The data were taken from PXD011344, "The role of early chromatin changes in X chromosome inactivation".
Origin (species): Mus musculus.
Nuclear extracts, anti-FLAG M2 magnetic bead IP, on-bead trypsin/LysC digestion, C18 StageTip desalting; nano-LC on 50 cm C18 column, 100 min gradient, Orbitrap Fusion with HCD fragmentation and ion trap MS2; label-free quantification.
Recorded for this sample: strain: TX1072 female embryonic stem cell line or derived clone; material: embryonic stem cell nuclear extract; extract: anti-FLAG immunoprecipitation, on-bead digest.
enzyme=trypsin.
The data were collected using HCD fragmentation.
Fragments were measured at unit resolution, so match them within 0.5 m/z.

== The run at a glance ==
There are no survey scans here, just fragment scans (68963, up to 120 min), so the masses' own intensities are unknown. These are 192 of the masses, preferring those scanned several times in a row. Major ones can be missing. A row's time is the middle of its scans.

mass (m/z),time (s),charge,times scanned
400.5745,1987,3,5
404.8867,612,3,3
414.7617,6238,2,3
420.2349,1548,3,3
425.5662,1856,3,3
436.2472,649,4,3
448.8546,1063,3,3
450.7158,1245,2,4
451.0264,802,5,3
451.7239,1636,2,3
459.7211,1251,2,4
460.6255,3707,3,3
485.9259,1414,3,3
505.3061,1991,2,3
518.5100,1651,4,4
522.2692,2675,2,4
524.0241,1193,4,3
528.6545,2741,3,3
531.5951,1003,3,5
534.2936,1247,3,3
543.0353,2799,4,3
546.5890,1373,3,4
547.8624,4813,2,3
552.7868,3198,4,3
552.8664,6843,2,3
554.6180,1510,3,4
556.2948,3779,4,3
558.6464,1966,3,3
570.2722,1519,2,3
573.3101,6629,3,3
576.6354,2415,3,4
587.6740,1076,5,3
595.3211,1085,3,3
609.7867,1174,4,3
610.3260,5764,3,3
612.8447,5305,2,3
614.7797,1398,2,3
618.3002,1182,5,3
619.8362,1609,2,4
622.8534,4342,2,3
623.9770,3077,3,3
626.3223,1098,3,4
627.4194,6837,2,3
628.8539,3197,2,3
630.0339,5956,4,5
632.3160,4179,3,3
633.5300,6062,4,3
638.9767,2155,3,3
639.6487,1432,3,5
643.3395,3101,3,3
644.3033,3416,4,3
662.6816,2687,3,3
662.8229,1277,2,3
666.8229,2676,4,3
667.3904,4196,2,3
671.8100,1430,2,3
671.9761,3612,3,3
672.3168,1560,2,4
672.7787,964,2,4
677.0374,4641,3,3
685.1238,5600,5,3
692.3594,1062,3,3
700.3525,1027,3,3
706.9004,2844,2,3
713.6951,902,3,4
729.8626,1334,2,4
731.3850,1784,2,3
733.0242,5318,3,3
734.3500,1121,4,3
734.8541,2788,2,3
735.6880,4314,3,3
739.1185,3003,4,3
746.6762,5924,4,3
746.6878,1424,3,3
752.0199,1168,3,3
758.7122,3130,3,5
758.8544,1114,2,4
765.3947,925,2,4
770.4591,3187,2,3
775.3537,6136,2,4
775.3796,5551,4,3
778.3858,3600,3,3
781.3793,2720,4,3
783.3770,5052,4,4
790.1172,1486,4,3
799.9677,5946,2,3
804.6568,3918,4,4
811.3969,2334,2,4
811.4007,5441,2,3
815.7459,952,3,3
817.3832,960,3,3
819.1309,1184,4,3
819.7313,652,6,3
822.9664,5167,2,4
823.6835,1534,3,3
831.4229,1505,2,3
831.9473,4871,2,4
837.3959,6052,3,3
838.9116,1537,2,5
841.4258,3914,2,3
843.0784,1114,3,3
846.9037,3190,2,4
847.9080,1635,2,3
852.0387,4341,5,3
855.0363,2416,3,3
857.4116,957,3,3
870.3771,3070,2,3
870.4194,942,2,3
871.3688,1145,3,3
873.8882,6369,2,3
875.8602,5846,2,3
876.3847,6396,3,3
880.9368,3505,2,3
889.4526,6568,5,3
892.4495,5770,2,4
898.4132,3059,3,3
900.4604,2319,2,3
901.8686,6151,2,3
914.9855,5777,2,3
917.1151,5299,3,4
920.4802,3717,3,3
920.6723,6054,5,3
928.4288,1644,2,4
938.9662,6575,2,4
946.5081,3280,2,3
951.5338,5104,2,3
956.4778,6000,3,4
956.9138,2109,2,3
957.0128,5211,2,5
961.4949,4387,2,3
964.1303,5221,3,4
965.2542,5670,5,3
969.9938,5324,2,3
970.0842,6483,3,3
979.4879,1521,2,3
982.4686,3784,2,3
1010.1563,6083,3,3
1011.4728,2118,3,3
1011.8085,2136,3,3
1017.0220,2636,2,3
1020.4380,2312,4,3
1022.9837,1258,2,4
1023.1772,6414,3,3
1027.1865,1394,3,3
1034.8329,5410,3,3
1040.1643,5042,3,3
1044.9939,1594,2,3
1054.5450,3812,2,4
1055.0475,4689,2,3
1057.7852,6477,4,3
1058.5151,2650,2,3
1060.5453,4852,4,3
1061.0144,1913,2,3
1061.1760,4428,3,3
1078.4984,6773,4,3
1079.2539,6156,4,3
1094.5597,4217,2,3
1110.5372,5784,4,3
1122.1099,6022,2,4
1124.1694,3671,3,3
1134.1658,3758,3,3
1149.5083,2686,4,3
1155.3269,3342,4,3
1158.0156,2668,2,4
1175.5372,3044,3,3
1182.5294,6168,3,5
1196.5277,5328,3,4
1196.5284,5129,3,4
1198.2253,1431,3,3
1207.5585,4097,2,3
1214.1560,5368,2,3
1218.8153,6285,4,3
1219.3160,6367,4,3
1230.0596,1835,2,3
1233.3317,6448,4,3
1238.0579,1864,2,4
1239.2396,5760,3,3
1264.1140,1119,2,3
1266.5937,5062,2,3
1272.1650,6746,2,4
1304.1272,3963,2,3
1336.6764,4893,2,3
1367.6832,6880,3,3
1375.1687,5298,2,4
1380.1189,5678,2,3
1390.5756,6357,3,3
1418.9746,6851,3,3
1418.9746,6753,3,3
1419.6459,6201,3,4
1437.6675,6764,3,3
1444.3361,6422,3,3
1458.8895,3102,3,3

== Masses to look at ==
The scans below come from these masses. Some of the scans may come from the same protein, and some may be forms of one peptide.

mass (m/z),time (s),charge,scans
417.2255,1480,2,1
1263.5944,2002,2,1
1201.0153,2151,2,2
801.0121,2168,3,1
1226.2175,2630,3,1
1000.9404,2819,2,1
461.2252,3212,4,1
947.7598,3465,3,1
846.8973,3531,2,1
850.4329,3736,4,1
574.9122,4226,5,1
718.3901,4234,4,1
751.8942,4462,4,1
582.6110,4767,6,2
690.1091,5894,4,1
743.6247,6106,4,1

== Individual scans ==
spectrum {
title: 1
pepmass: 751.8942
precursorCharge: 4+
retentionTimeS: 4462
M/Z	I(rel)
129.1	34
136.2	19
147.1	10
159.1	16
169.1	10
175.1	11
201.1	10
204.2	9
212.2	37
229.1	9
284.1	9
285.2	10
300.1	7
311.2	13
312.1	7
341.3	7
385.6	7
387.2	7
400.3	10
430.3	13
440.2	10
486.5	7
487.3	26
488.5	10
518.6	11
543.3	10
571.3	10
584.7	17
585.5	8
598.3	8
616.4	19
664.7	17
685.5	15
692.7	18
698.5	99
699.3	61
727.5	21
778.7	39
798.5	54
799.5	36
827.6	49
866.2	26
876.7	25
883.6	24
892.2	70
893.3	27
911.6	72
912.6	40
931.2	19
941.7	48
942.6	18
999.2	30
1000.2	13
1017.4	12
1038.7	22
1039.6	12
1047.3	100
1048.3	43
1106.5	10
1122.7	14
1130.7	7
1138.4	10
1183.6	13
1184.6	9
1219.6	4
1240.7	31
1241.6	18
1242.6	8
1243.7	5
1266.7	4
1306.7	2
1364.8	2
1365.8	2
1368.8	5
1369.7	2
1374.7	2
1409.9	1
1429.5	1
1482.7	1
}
Fragment matches:
147.1	y1
204.2	y2
430.3	y4
487.3	y5
616.4	y6
1183.6	y11
1240.7	y12
1368.8	y13
827.6	y16 2+
892.2	y17 2+
941.7	y18 2+
1047.3	y20 2+
698.5	y20 3+
285.2	b3
400.3	b4
727.5	b7
798.5	b8
911.6	b9
1122.7	b11
1138.4	b22 2+
129.1	y1-H2O
598.3	y6-H2O
488.5	y5 13C
799.5	b8 13C
912.6	b9 13C
1184.6	y11 13C
1241.6	y12 13C
1369.7	y13 13C
First choice: VKGDVDLALPNVEGDLKGPEIDIEGPEGK at M+1
Assignment confidence: fairly confident, 90%

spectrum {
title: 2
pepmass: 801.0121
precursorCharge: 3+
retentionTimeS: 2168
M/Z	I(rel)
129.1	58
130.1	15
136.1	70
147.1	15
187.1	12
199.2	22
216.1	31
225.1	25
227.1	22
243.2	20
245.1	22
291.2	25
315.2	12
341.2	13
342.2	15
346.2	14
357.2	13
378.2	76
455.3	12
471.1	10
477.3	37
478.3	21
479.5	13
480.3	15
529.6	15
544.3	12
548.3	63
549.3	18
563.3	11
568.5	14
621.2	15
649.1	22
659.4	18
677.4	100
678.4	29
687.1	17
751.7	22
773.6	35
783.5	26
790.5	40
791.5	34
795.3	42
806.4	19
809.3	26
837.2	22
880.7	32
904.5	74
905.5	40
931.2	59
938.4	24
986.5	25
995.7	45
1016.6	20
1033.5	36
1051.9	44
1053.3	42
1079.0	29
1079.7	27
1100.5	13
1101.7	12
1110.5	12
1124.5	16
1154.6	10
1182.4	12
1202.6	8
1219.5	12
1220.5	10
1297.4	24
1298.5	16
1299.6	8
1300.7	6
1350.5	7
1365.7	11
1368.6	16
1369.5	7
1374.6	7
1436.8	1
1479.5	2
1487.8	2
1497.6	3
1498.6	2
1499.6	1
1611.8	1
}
Fragment matches:
147.1	y1
291.2	y3
378.2	y4
477.3	y5
548.3	y6
677.4	y7
790.5	y8
904.5	y9
1033.5	y10
1219.5	y12
216.1	b2
809.3	b7
938.4	b8
1053.3	b9
1182.4	b10
1297.4	b11
1368.6	b12
1497.6	b13
806.4	b14 2+
129.1	y1-H2O
187.1	y2-NH3
659.4	y7-H2O
1016.6	y10-NH3
1202.6	y12-NH3
199.2	b2-NH3
346.2	b3-NH3
1350.5	b12-H2O
795.3	precursor-H2O 3+
549.3	y6 13C
678.4	y7 13C
905.5	y9 13C
1220.5	y12 13C
1298.5	b11 13C
1369.5	b12 13C
1498.6	b13 13C
First choice: SKFDSDEEDEDAENLEAVSSGK
Assignment confidence: confident, 99%

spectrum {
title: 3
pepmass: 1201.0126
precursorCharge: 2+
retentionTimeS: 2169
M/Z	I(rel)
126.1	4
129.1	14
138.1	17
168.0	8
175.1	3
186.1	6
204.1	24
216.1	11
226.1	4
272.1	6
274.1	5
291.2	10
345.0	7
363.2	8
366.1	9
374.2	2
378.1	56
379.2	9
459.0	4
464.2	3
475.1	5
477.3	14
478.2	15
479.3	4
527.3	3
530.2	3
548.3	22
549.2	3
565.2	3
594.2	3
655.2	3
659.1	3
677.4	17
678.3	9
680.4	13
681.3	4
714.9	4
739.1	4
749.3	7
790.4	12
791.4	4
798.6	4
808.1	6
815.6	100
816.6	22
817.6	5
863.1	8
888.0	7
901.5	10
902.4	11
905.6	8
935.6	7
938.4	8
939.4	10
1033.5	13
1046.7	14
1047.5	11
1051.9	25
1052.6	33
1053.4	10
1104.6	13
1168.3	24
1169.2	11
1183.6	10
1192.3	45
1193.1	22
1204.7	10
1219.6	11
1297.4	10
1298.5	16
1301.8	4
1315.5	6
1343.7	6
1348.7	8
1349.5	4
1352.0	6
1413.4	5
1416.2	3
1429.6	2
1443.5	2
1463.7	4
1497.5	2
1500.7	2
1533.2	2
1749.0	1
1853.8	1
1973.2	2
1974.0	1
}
Same neutral mass as scan 2, in a different charge state and at about the same time. Shared peaks include scan 2's y3, y4, y5, y6, y7, y8, y10 and y12.
Fragment matches:
204.1	y2
291.2	y3
378.1	y4
477.3	y5
548.3	y6
677.4	y7
790.4	y8
1033.5	y10
1104.6	y11
1219.6	y12
1348.7	y13
1463.7	y14
216.1	b2
363.2	b3
478.2	b4
565.2	b5
680.4	b6
938.4	b8
1053.4	b9
1297.4	b11
1497.5	b13
749.3	b13 2+
863.1	b15 2+
1853.8	b16
129.1	y1-H2O
186.1	y2-H2O
274.1	y3-NH3
530.2	y6-H2O
345.0	b3-H2O
1192.3	precursor-H2O 2+
379.2	y4 13C
479.3	b4 13C
549.2	y6 13C
678.3	y7 13C
681.3	b6 13C
1349.5	y13 13C
First choice: SKFDSDEEDEDAENLEAVSSGK
Assignment confidence: confident, 99%

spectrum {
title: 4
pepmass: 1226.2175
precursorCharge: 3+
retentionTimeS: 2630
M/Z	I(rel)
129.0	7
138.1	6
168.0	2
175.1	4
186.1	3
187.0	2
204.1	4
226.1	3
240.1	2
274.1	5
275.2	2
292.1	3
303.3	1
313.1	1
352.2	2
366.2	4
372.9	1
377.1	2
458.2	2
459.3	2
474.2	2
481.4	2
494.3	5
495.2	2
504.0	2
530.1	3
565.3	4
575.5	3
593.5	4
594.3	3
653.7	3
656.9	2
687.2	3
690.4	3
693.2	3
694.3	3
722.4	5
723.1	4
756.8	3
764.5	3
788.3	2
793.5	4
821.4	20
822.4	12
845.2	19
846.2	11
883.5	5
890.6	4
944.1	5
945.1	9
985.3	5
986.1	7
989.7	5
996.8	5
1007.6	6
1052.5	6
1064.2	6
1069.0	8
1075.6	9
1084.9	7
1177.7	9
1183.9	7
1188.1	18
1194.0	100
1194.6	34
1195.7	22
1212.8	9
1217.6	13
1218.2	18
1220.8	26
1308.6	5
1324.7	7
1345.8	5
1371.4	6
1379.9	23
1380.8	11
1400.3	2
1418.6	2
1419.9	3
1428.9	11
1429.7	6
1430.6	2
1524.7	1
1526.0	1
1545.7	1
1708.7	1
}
Fragment matches:
764.5	y13 2+
292.1	b2
494.3	b4
722.4	b6
821.4	b7
1075.6	b21 2+
565.3	a5
1177.7	b33 3+ or y33-H2O 3+
1379.9	y26 2+ or y27-H3PO4 2+
1194.0	precursor-H3PO4 3+
495.2	b4 13C
822.4	b7 13C
First choice: KYSDVEVPASVTGHSFASDGDSGTCS[Phospho]PLRHSFQK
Assignment confidence: tentative, 45%
Competing matches: KYSDVEVPASVTGHSFASDGDSGTCSPLRHS[Phospho]FQK (doubtful, 20%); KYSDVEVPASVTGHSFASDGDS[Phospho]GTCSPLRHSFQK (doubtful, 10%); anything else (doubtful, 25%)
The doubt is over which residue is modified.

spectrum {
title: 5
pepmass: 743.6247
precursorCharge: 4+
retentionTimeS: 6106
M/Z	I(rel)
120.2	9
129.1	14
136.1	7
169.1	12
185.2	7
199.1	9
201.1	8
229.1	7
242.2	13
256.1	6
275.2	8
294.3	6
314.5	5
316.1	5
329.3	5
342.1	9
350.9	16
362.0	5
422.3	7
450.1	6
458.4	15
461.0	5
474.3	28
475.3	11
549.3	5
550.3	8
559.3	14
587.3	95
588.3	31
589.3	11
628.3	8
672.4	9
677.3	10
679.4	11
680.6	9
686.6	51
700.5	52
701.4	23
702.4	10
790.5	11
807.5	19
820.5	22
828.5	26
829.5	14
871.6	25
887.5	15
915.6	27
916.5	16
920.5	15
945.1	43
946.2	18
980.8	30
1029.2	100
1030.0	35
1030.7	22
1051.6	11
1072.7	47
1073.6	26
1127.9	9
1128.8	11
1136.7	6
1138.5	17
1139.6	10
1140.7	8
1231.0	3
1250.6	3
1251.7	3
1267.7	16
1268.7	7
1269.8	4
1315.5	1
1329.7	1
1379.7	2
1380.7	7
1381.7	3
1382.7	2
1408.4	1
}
Fragment matches:
275.2	y2
422.3	y3
550.3	y4
679.4	y5
807.5	y6
920.5	y7
461.0	y7 2+
1051.6	y8
1138.5	y9
1267.7	y10
1380.7	y11
871.6	y14 2+
945.1	y15 2+
980.8	y16 2+
1029.2	y17 2+
686.6	y17 3+
1072.7	y18 2+
1136.7	y19 2+
256.1	b2
474.3	b4
587.3	b5
294.3	b5 2+
700.5	b6
350.9	b6 2+
828.5	b7
915.6	b8
458.4	b8 2+
790.5	y6-NH3
1250.6	y10-NH3
559.3	a5
672.4	a6
887.5	a8
129.1	a1 or y1-H2O
120.2	immonium F
475.3	b4 13C
588.3	b5 13C
701.4	b6 13C
829.5	b7 13C
916.5	b8 13C
1139.6	y9 13C
1251.7	y10-NH3 13C
1268.7	y10 13C
1381.7	y11 13C
First choice: RVSMILQSPAFCEELESMIQEQFKK
Assignment confidence: confident, 99%

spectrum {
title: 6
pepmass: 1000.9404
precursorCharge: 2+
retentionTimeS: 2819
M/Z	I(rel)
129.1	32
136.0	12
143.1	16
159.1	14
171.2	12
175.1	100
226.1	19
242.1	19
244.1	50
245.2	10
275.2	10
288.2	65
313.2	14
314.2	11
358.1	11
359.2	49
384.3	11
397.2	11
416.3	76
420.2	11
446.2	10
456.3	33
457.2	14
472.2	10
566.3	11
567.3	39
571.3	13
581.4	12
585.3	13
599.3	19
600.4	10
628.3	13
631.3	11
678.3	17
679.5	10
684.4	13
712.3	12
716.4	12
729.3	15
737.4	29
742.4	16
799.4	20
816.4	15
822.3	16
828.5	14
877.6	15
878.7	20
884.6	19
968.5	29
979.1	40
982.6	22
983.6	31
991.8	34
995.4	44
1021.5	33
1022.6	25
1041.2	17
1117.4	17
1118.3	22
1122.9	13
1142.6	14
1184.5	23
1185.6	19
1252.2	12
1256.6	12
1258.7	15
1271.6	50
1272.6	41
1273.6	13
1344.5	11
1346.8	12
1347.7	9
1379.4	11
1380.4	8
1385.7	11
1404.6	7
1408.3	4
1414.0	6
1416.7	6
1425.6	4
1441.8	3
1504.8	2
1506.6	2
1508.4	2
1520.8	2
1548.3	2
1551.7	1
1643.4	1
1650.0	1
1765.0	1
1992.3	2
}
Fragment matches:
244.1	y2
359.2	y3
456.3	y4
585.3	y5
1021.5	y9
1184.5	y10
1271.6	y11
171.2	b2
729.3	b7
816.4	b8
129.1	y1-H2O
226.1	y2-H2O
567.3	y5-H2O
397.2	b4-H2O
599.3	b6-NH3
712.3	b7-NH3
799.4	b8-NH3
143.1	a2
991.8	precursor-H2O 2+
136.0	immonium Y
600.4	b6-NH3 13C
1022.6	y9 13C
1185.6	y10 13C
1272.6	y11 13C
First choice: GLEDSNISYGSYEEPDPK at M+1
Assignment confidence: fairly confident, 95%

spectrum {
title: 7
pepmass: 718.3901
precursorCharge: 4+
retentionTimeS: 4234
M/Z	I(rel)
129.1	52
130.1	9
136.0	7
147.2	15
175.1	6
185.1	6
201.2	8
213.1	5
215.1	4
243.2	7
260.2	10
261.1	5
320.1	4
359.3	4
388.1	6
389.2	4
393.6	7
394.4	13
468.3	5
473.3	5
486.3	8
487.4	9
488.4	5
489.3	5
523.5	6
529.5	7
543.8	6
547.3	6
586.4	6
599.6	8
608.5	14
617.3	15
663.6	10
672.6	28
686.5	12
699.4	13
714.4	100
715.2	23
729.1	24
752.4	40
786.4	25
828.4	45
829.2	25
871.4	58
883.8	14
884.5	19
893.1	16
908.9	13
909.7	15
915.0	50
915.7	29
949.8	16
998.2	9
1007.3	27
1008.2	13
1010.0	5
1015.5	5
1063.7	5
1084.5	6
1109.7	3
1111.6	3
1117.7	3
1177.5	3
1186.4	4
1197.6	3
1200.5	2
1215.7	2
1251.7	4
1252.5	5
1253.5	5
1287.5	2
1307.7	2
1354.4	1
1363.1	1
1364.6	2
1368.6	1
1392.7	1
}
Fragment matches:
147.2	y1
388.1	y3
1215.7	y10
608.5	y10 2+
915.0	y23 3+
486.3	b4
1111.6	b9
828.4	b14 2+
1015.5	b17 2+
129.1	y1-H2O
1197.6	y10-H2O
468.3	b4-H2O
883.8	b15-H2O 2+
699.4	a6 or y12-H2O 2+
871.4	y22-H2O 3+ or y15-H2O 2+
908.9	b23 3+ or y23-H2O 3+
First choice: QLEDQLQQKSKEISQFVNKPNLQK
Assignment confidence: fairly confident, 95%

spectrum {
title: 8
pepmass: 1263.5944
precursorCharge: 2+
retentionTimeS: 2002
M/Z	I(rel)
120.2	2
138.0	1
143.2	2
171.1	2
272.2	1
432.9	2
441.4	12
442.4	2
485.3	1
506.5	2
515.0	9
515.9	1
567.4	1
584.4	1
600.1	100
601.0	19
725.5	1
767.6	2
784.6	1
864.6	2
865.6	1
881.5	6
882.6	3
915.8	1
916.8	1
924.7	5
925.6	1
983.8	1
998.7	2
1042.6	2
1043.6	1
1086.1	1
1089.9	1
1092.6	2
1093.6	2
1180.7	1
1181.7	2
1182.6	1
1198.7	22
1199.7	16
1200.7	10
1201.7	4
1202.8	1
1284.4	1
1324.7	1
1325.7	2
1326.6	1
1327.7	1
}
Fragment matches: no ion series assigned
First choice: unidentified

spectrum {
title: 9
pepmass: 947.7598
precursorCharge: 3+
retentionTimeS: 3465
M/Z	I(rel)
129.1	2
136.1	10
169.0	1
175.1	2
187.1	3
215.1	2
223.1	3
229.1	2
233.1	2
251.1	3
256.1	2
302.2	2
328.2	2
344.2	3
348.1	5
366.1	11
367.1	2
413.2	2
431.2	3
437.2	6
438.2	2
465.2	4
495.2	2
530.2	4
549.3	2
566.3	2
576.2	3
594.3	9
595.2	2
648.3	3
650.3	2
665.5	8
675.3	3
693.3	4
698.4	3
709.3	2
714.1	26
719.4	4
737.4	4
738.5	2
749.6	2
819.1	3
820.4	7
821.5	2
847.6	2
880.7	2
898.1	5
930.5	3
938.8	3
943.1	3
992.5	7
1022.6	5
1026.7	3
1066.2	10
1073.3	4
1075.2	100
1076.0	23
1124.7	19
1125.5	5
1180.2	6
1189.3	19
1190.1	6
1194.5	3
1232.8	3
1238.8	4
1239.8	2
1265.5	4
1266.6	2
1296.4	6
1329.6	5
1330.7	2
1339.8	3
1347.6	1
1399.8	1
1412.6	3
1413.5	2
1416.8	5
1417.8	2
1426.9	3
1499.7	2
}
Fragment matches:
175.1	y1
820.4	y8
992.5	y10
1194.5	y12
1265.5	y13
1412.6	y14
1499.7	y15
898.1	y18 2+
1075.2	y22 2+
1124.7	y23 2+
1189.3	y24 2+
1339.8	y27 2+
251.1	b2
366.1	b3
465.2	b4
594.3	b5
693.3	b6
1066.2	y22-H2O 2+
348.1	b3-H2O
576.2	b5-H2O
675.3	b6-H2O
930.5	b9-H2O
223.1	a2
437.2	a4
136.1	immonium Y
367.1	b3 13C
595.2	b5 13C
821.5	y8 13C
1266.6	y13 13C
1413.5	y14 13C
First choice: YSDVEVPASVTGHSFASDGDSGTCSPLR
Assignment confidence: confident, 99%

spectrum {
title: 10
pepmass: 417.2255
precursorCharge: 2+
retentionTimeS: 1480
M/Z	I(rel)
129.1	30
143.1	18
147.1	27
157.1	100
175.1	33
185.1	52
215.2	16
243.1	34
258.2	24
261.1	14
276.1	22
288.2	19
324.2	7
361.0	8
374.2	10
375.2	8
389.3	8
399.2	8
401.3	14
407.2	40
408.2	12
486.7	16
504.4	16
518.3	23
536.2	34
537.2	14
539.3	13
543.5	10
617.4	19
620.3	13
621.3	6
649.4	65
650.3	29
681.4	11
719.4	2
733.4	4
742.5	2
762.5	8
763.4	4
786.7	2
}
Fragment matches:
147.1	y1
276.1	y2
407.2	y3
536.2	y4
649.4	y5
762.5	y6
185.1	b2
129.1	y1-H2O
258.2	y2-H2O
389.3	y3-H2O
518.3	y4-H2O
157.1	a2
399.2	a4
537.2	y4 13C
650.3	y5 13C
763.4	y6 13C
First choice: ALIEMEK
Assignment confidence: confident, 98%

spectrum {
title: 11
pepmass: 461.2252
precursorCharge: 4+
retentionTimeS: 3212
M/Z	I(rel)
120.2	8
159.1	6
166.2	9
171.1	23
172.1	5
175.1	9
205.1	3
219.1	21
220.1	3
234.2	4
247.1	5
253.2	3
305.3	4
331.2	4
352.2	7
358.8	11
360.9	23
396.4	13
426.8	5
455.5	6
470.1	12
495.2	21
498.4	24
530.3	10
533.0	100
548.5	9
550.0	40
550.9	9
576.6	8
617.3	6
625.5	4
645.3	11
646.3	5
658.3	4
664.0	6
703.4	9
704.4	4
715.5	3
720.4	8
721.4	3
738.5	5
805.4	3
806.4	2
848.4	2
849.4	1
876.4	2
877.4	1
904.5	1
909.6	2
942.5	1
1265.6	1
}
Fragment matches:
175.1	y1
331.2	y2
166.2	y2 2+
720.4	y5
360.9	y5 2+
396.4	y6 2+
470.1	y7 2+
498.4	y8 2+
550.0	y9 2+
664.0	y11 2+
495.2	y12 3+
533.0	y13 3+
576.6	y14 3+
247.1	b2
645.3	b5
904.5	b8
703.4	y5-NH3
219.1	a2
617.3	a5
120.2	immonium F
646.3	b5 13C
704.4	y5-NH3 13C
721.4	y5 13C
First choice: DMIREVCGFAPYERR
Assignment confidence: confident, 99%

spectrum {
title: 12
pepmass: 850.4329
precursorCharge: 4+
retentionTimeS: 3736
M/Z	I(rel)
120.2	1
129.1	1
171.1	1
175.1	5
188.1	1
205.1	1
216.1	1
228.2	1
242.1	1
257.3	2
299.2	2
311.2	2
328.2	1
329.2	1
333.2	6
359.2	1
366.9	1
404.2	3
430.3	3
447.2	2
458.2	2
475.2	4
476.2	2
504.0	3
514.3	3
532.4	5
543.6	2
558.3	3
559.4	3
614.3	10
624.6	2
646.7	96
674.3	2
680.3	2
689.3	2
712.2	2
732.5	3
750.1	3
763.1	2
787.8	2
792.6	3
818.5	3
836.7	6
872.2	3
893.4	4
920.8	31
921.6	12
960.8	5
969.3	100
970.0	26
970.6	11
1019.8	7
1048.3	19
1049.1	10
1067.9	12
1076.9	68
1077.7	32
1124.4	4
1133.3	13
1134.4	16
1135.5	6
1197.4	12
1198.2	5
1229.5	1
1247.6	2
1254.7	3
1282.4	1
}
Fragment matches:
175.1	y1
514.3	y4
732.5	y6
1254.7	y12
872.2	y16 2+
920.8	y17 2+
614.3	y17 3+
969.3	y18 2+
646.7	y18 3+
1019.8	y19 2+
1048.3	y20 2+
1076.9	y21 2+
1133.3	y22 2+
1197.4	y24 2+
205.1	b2
333.2	b3
404.2	b4
475.2	b5
893.4	b9
1134.4	b12
1247.6	b13
1067.9	y21-H2O 2+
558.3	b6-H2O
689.3	b7-H2O
818.5	b8-H2O
476.2	b5 13C
1135.5	b12 13C
First choice: FGQAATMEGIGAIGGTPPAFNRPAPGAEFAPNKR
Assignment confidence: confident, 99%

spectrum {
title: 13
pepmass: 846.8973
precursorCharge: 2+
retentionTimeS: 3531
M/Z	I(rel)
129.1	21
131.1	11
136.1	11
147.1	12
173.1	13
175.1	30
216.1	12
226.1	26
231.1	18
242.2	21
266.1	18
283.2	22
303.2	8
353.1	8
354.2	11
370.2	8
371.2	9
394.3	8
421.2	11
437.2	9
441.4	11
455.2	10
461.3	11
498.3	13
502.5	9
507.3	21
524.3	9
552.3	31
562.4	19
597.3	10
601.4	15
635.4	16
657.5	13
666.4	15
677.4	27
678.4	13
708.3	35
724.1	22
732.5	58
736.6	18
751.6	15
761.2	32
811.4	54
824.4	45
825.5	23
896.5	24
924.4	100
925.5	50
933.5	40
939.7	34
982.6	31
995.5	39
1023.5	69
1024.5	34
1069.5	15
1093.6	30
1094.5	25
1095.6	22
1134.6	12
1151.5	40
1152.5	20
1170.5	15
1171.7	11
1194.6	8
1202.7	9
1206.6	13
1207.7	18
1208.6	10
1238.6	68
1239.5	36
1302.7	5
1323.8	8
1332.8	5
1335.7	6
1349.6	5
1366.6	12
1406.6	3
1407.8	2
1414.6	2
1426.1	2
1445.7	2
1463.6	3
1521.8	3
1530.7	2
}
Fragment matches:
175.1	y1
421.2	y3
552.3	y4
708.3	y6
811.4	y7
924.4	y8
1023.5	y9
1151.5	y10
1238.6	y11
1366.6	y12
1463.6	y13
732.5	y13 2+
761.2	y14 2+
173.1	b2
455.2	b5
1134.6	y10-NH3
1349.6	y12-NH3
1445.7	y13-H2O
437.2	b5-H2O
524.3	b6-H2O
925.5	y8 13C
1024.5	y9 13C
1152.5	y10 13C
1239.5	y11 13C
First choice: TAGPQSQVLCGVMMDR
Assignment confidence: confident, 99%

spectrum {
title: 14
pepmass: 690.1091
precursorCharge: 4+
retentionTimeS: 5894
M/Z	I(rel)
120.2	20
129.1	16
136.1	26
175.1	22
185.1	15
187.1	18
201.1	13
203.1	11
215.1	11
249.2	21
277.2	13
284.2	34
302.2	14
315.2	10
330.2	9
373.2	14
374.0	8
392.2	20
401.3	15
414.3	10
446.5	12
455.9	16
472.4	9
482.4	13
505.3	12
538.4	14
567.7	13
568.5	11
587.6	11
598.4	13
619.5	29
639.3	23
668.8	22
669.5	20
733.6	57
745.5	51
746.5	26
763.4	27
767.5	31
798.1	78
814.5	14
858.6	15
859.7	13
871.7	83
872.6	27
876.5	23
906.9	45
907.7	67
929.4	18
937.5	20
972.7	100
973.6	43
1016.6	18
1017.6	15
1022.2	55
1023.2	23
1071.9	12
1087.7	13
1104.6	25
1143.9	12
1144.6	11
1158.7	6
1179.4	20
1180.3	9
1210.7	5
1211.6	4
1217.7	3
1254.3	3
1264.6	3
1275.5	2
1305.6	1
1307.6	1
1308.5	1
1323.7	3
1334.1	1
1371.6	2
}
Fragment matches:
175.1	y1
538.4	y4
619.5	y10 2+
733.6	y12 2+
798.1	y13 2+
871.7	y14 2+
906.9	y15 2+
972.7	y16 2+
1022.2	y17 2+
1071.9	y18 2+
1143.9	y20 2+
1179.4	y21 2+
302.2	b3
401.3	b4
472.4	b5
814.5	b9
1016.6	b11
284.2	b3-H2O
598.4	b7-H2O
1264.6	a13
120.2	immonium F
First choice: STLVAGSVVMAFEEVCPDRIDLIHR
Assignment confidence: confident, 99%

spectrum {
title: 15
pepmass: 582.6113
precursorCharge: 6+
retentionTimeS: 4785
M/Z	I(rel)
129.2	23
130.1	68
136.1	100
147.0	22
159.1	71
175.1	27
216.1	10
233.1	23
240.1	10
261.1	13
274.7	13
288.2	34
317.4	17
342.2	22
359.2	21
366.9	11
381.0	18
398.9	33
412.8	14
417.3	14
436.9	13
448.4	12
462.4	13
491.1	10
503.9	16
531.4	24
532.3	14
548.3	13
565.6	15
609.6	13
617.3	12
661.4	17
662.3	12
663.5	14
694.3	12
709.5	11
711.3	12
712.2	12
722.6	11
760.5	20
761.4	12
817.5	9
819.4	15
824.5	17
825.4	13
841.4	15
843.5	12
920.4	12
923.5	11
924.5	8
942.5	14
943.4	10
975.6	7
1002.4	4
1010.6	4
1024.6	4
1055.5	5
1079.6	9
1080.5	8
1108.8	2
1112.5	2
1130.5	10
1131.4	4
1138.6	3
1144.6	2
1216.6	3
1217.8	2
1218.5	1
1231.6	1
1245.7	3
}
Fragment matches: no ion series assigned
First choice: not identified

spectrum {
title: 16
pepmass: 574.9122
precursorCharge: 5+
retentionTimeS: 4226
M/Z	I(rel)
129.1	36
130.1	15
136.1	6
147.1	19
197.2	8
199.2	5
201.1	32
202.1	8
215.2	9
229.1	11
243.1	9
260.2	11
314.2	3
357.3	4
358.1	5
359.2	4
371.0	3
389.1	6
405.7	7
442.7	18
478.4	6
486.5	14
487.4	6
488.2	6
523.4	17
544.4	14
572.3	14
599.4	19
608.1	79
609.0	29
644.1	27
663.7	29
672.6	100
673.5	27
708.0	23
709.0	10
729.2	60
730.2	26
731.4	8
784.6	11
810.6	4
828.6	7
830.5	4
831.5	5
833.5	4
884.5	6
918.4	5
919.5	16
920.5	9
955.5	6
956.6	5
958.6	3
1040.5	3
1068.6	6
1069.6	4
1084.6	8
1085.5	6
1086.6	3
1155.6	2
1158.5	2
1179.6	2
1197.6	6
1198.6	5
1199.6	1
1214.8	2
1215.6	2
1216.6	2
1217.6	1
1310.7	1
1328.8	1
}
Fragment matches:
147.1	y1
599.4	y5
544.4	y9 2+
1215.6	y10
129.1	y1-H2O
955.5	a8
1216.6	y10 13C
First choice: QLEDQLQQKSKEISQFVNKPNLQK
Assignment confidence: confident, 98%

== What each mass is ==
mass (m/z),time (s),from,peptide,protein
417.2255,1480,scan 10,ALIEMEK,Nono
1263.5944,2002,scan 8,no label,-
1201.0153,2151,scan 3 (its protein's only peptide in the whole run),SKFDSDEEDEDAENLEAVSSGK,Pnisr (rests on one peptide)
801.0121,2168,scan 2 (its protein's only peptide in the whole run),SKFDSDEEDEDAENLEAVSSGK,Pnisr (rests on one peptide)
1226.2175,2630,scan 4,KYSDVEVPASVTGHSFASDGDSGTCS[Phospho]PLRHSFQK (only a guess),"Add1, if the peptide is right"
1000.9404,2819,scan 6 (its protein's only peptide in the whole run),GLEDSNISYGSYEEPDPK at M+1,Taf1 (rests on one peptide)
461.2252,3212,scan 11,DMIREVCGFAPYERR,Rpl36
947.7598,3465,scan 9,YSDVEVPASVTGHSFASDGDSGTCSPLR,Add1
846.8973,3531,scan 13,TAGPQSQVLCGVMMDR,Add1
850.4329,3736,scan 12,FGQAATMEGIGAIGGTPPAFNRPAPGAEFAPNKR,Nono
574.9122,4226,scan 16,QLEDQLQQKSKEISQFVNKPNLQK,Golgb1
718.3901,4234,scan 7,QLEDQLQQKSKEISQFVNKPNLQK,Golgb1
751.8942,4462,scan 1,VKGDVDLALPNVEGDLKGPEIDIEGPEGK at M+1,Ahnak
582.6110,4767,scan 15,no label,-
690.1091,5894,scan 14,STLVAGSVVMAFEEVCPDRIDLIHR,Ap3b1
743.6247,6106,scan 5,RVSMILQSPAFCEELESMIQEQFKK,Add1

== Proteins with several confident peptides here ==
- Scans 5, 9 and 13: 3 peptides of Alpha-adducin (Add1, Q9QYC0). These scans cover residues 57-81, 407-434 and 516-531 of its 735 residues. Scan 4 may belong here too.
- Scans 10 and 12: 2 peptides of Non-POU domain-containing octamer-binding protein (Nono, Q99K48). These scans cover residues 275-281 and 437-470 of its 473 residues.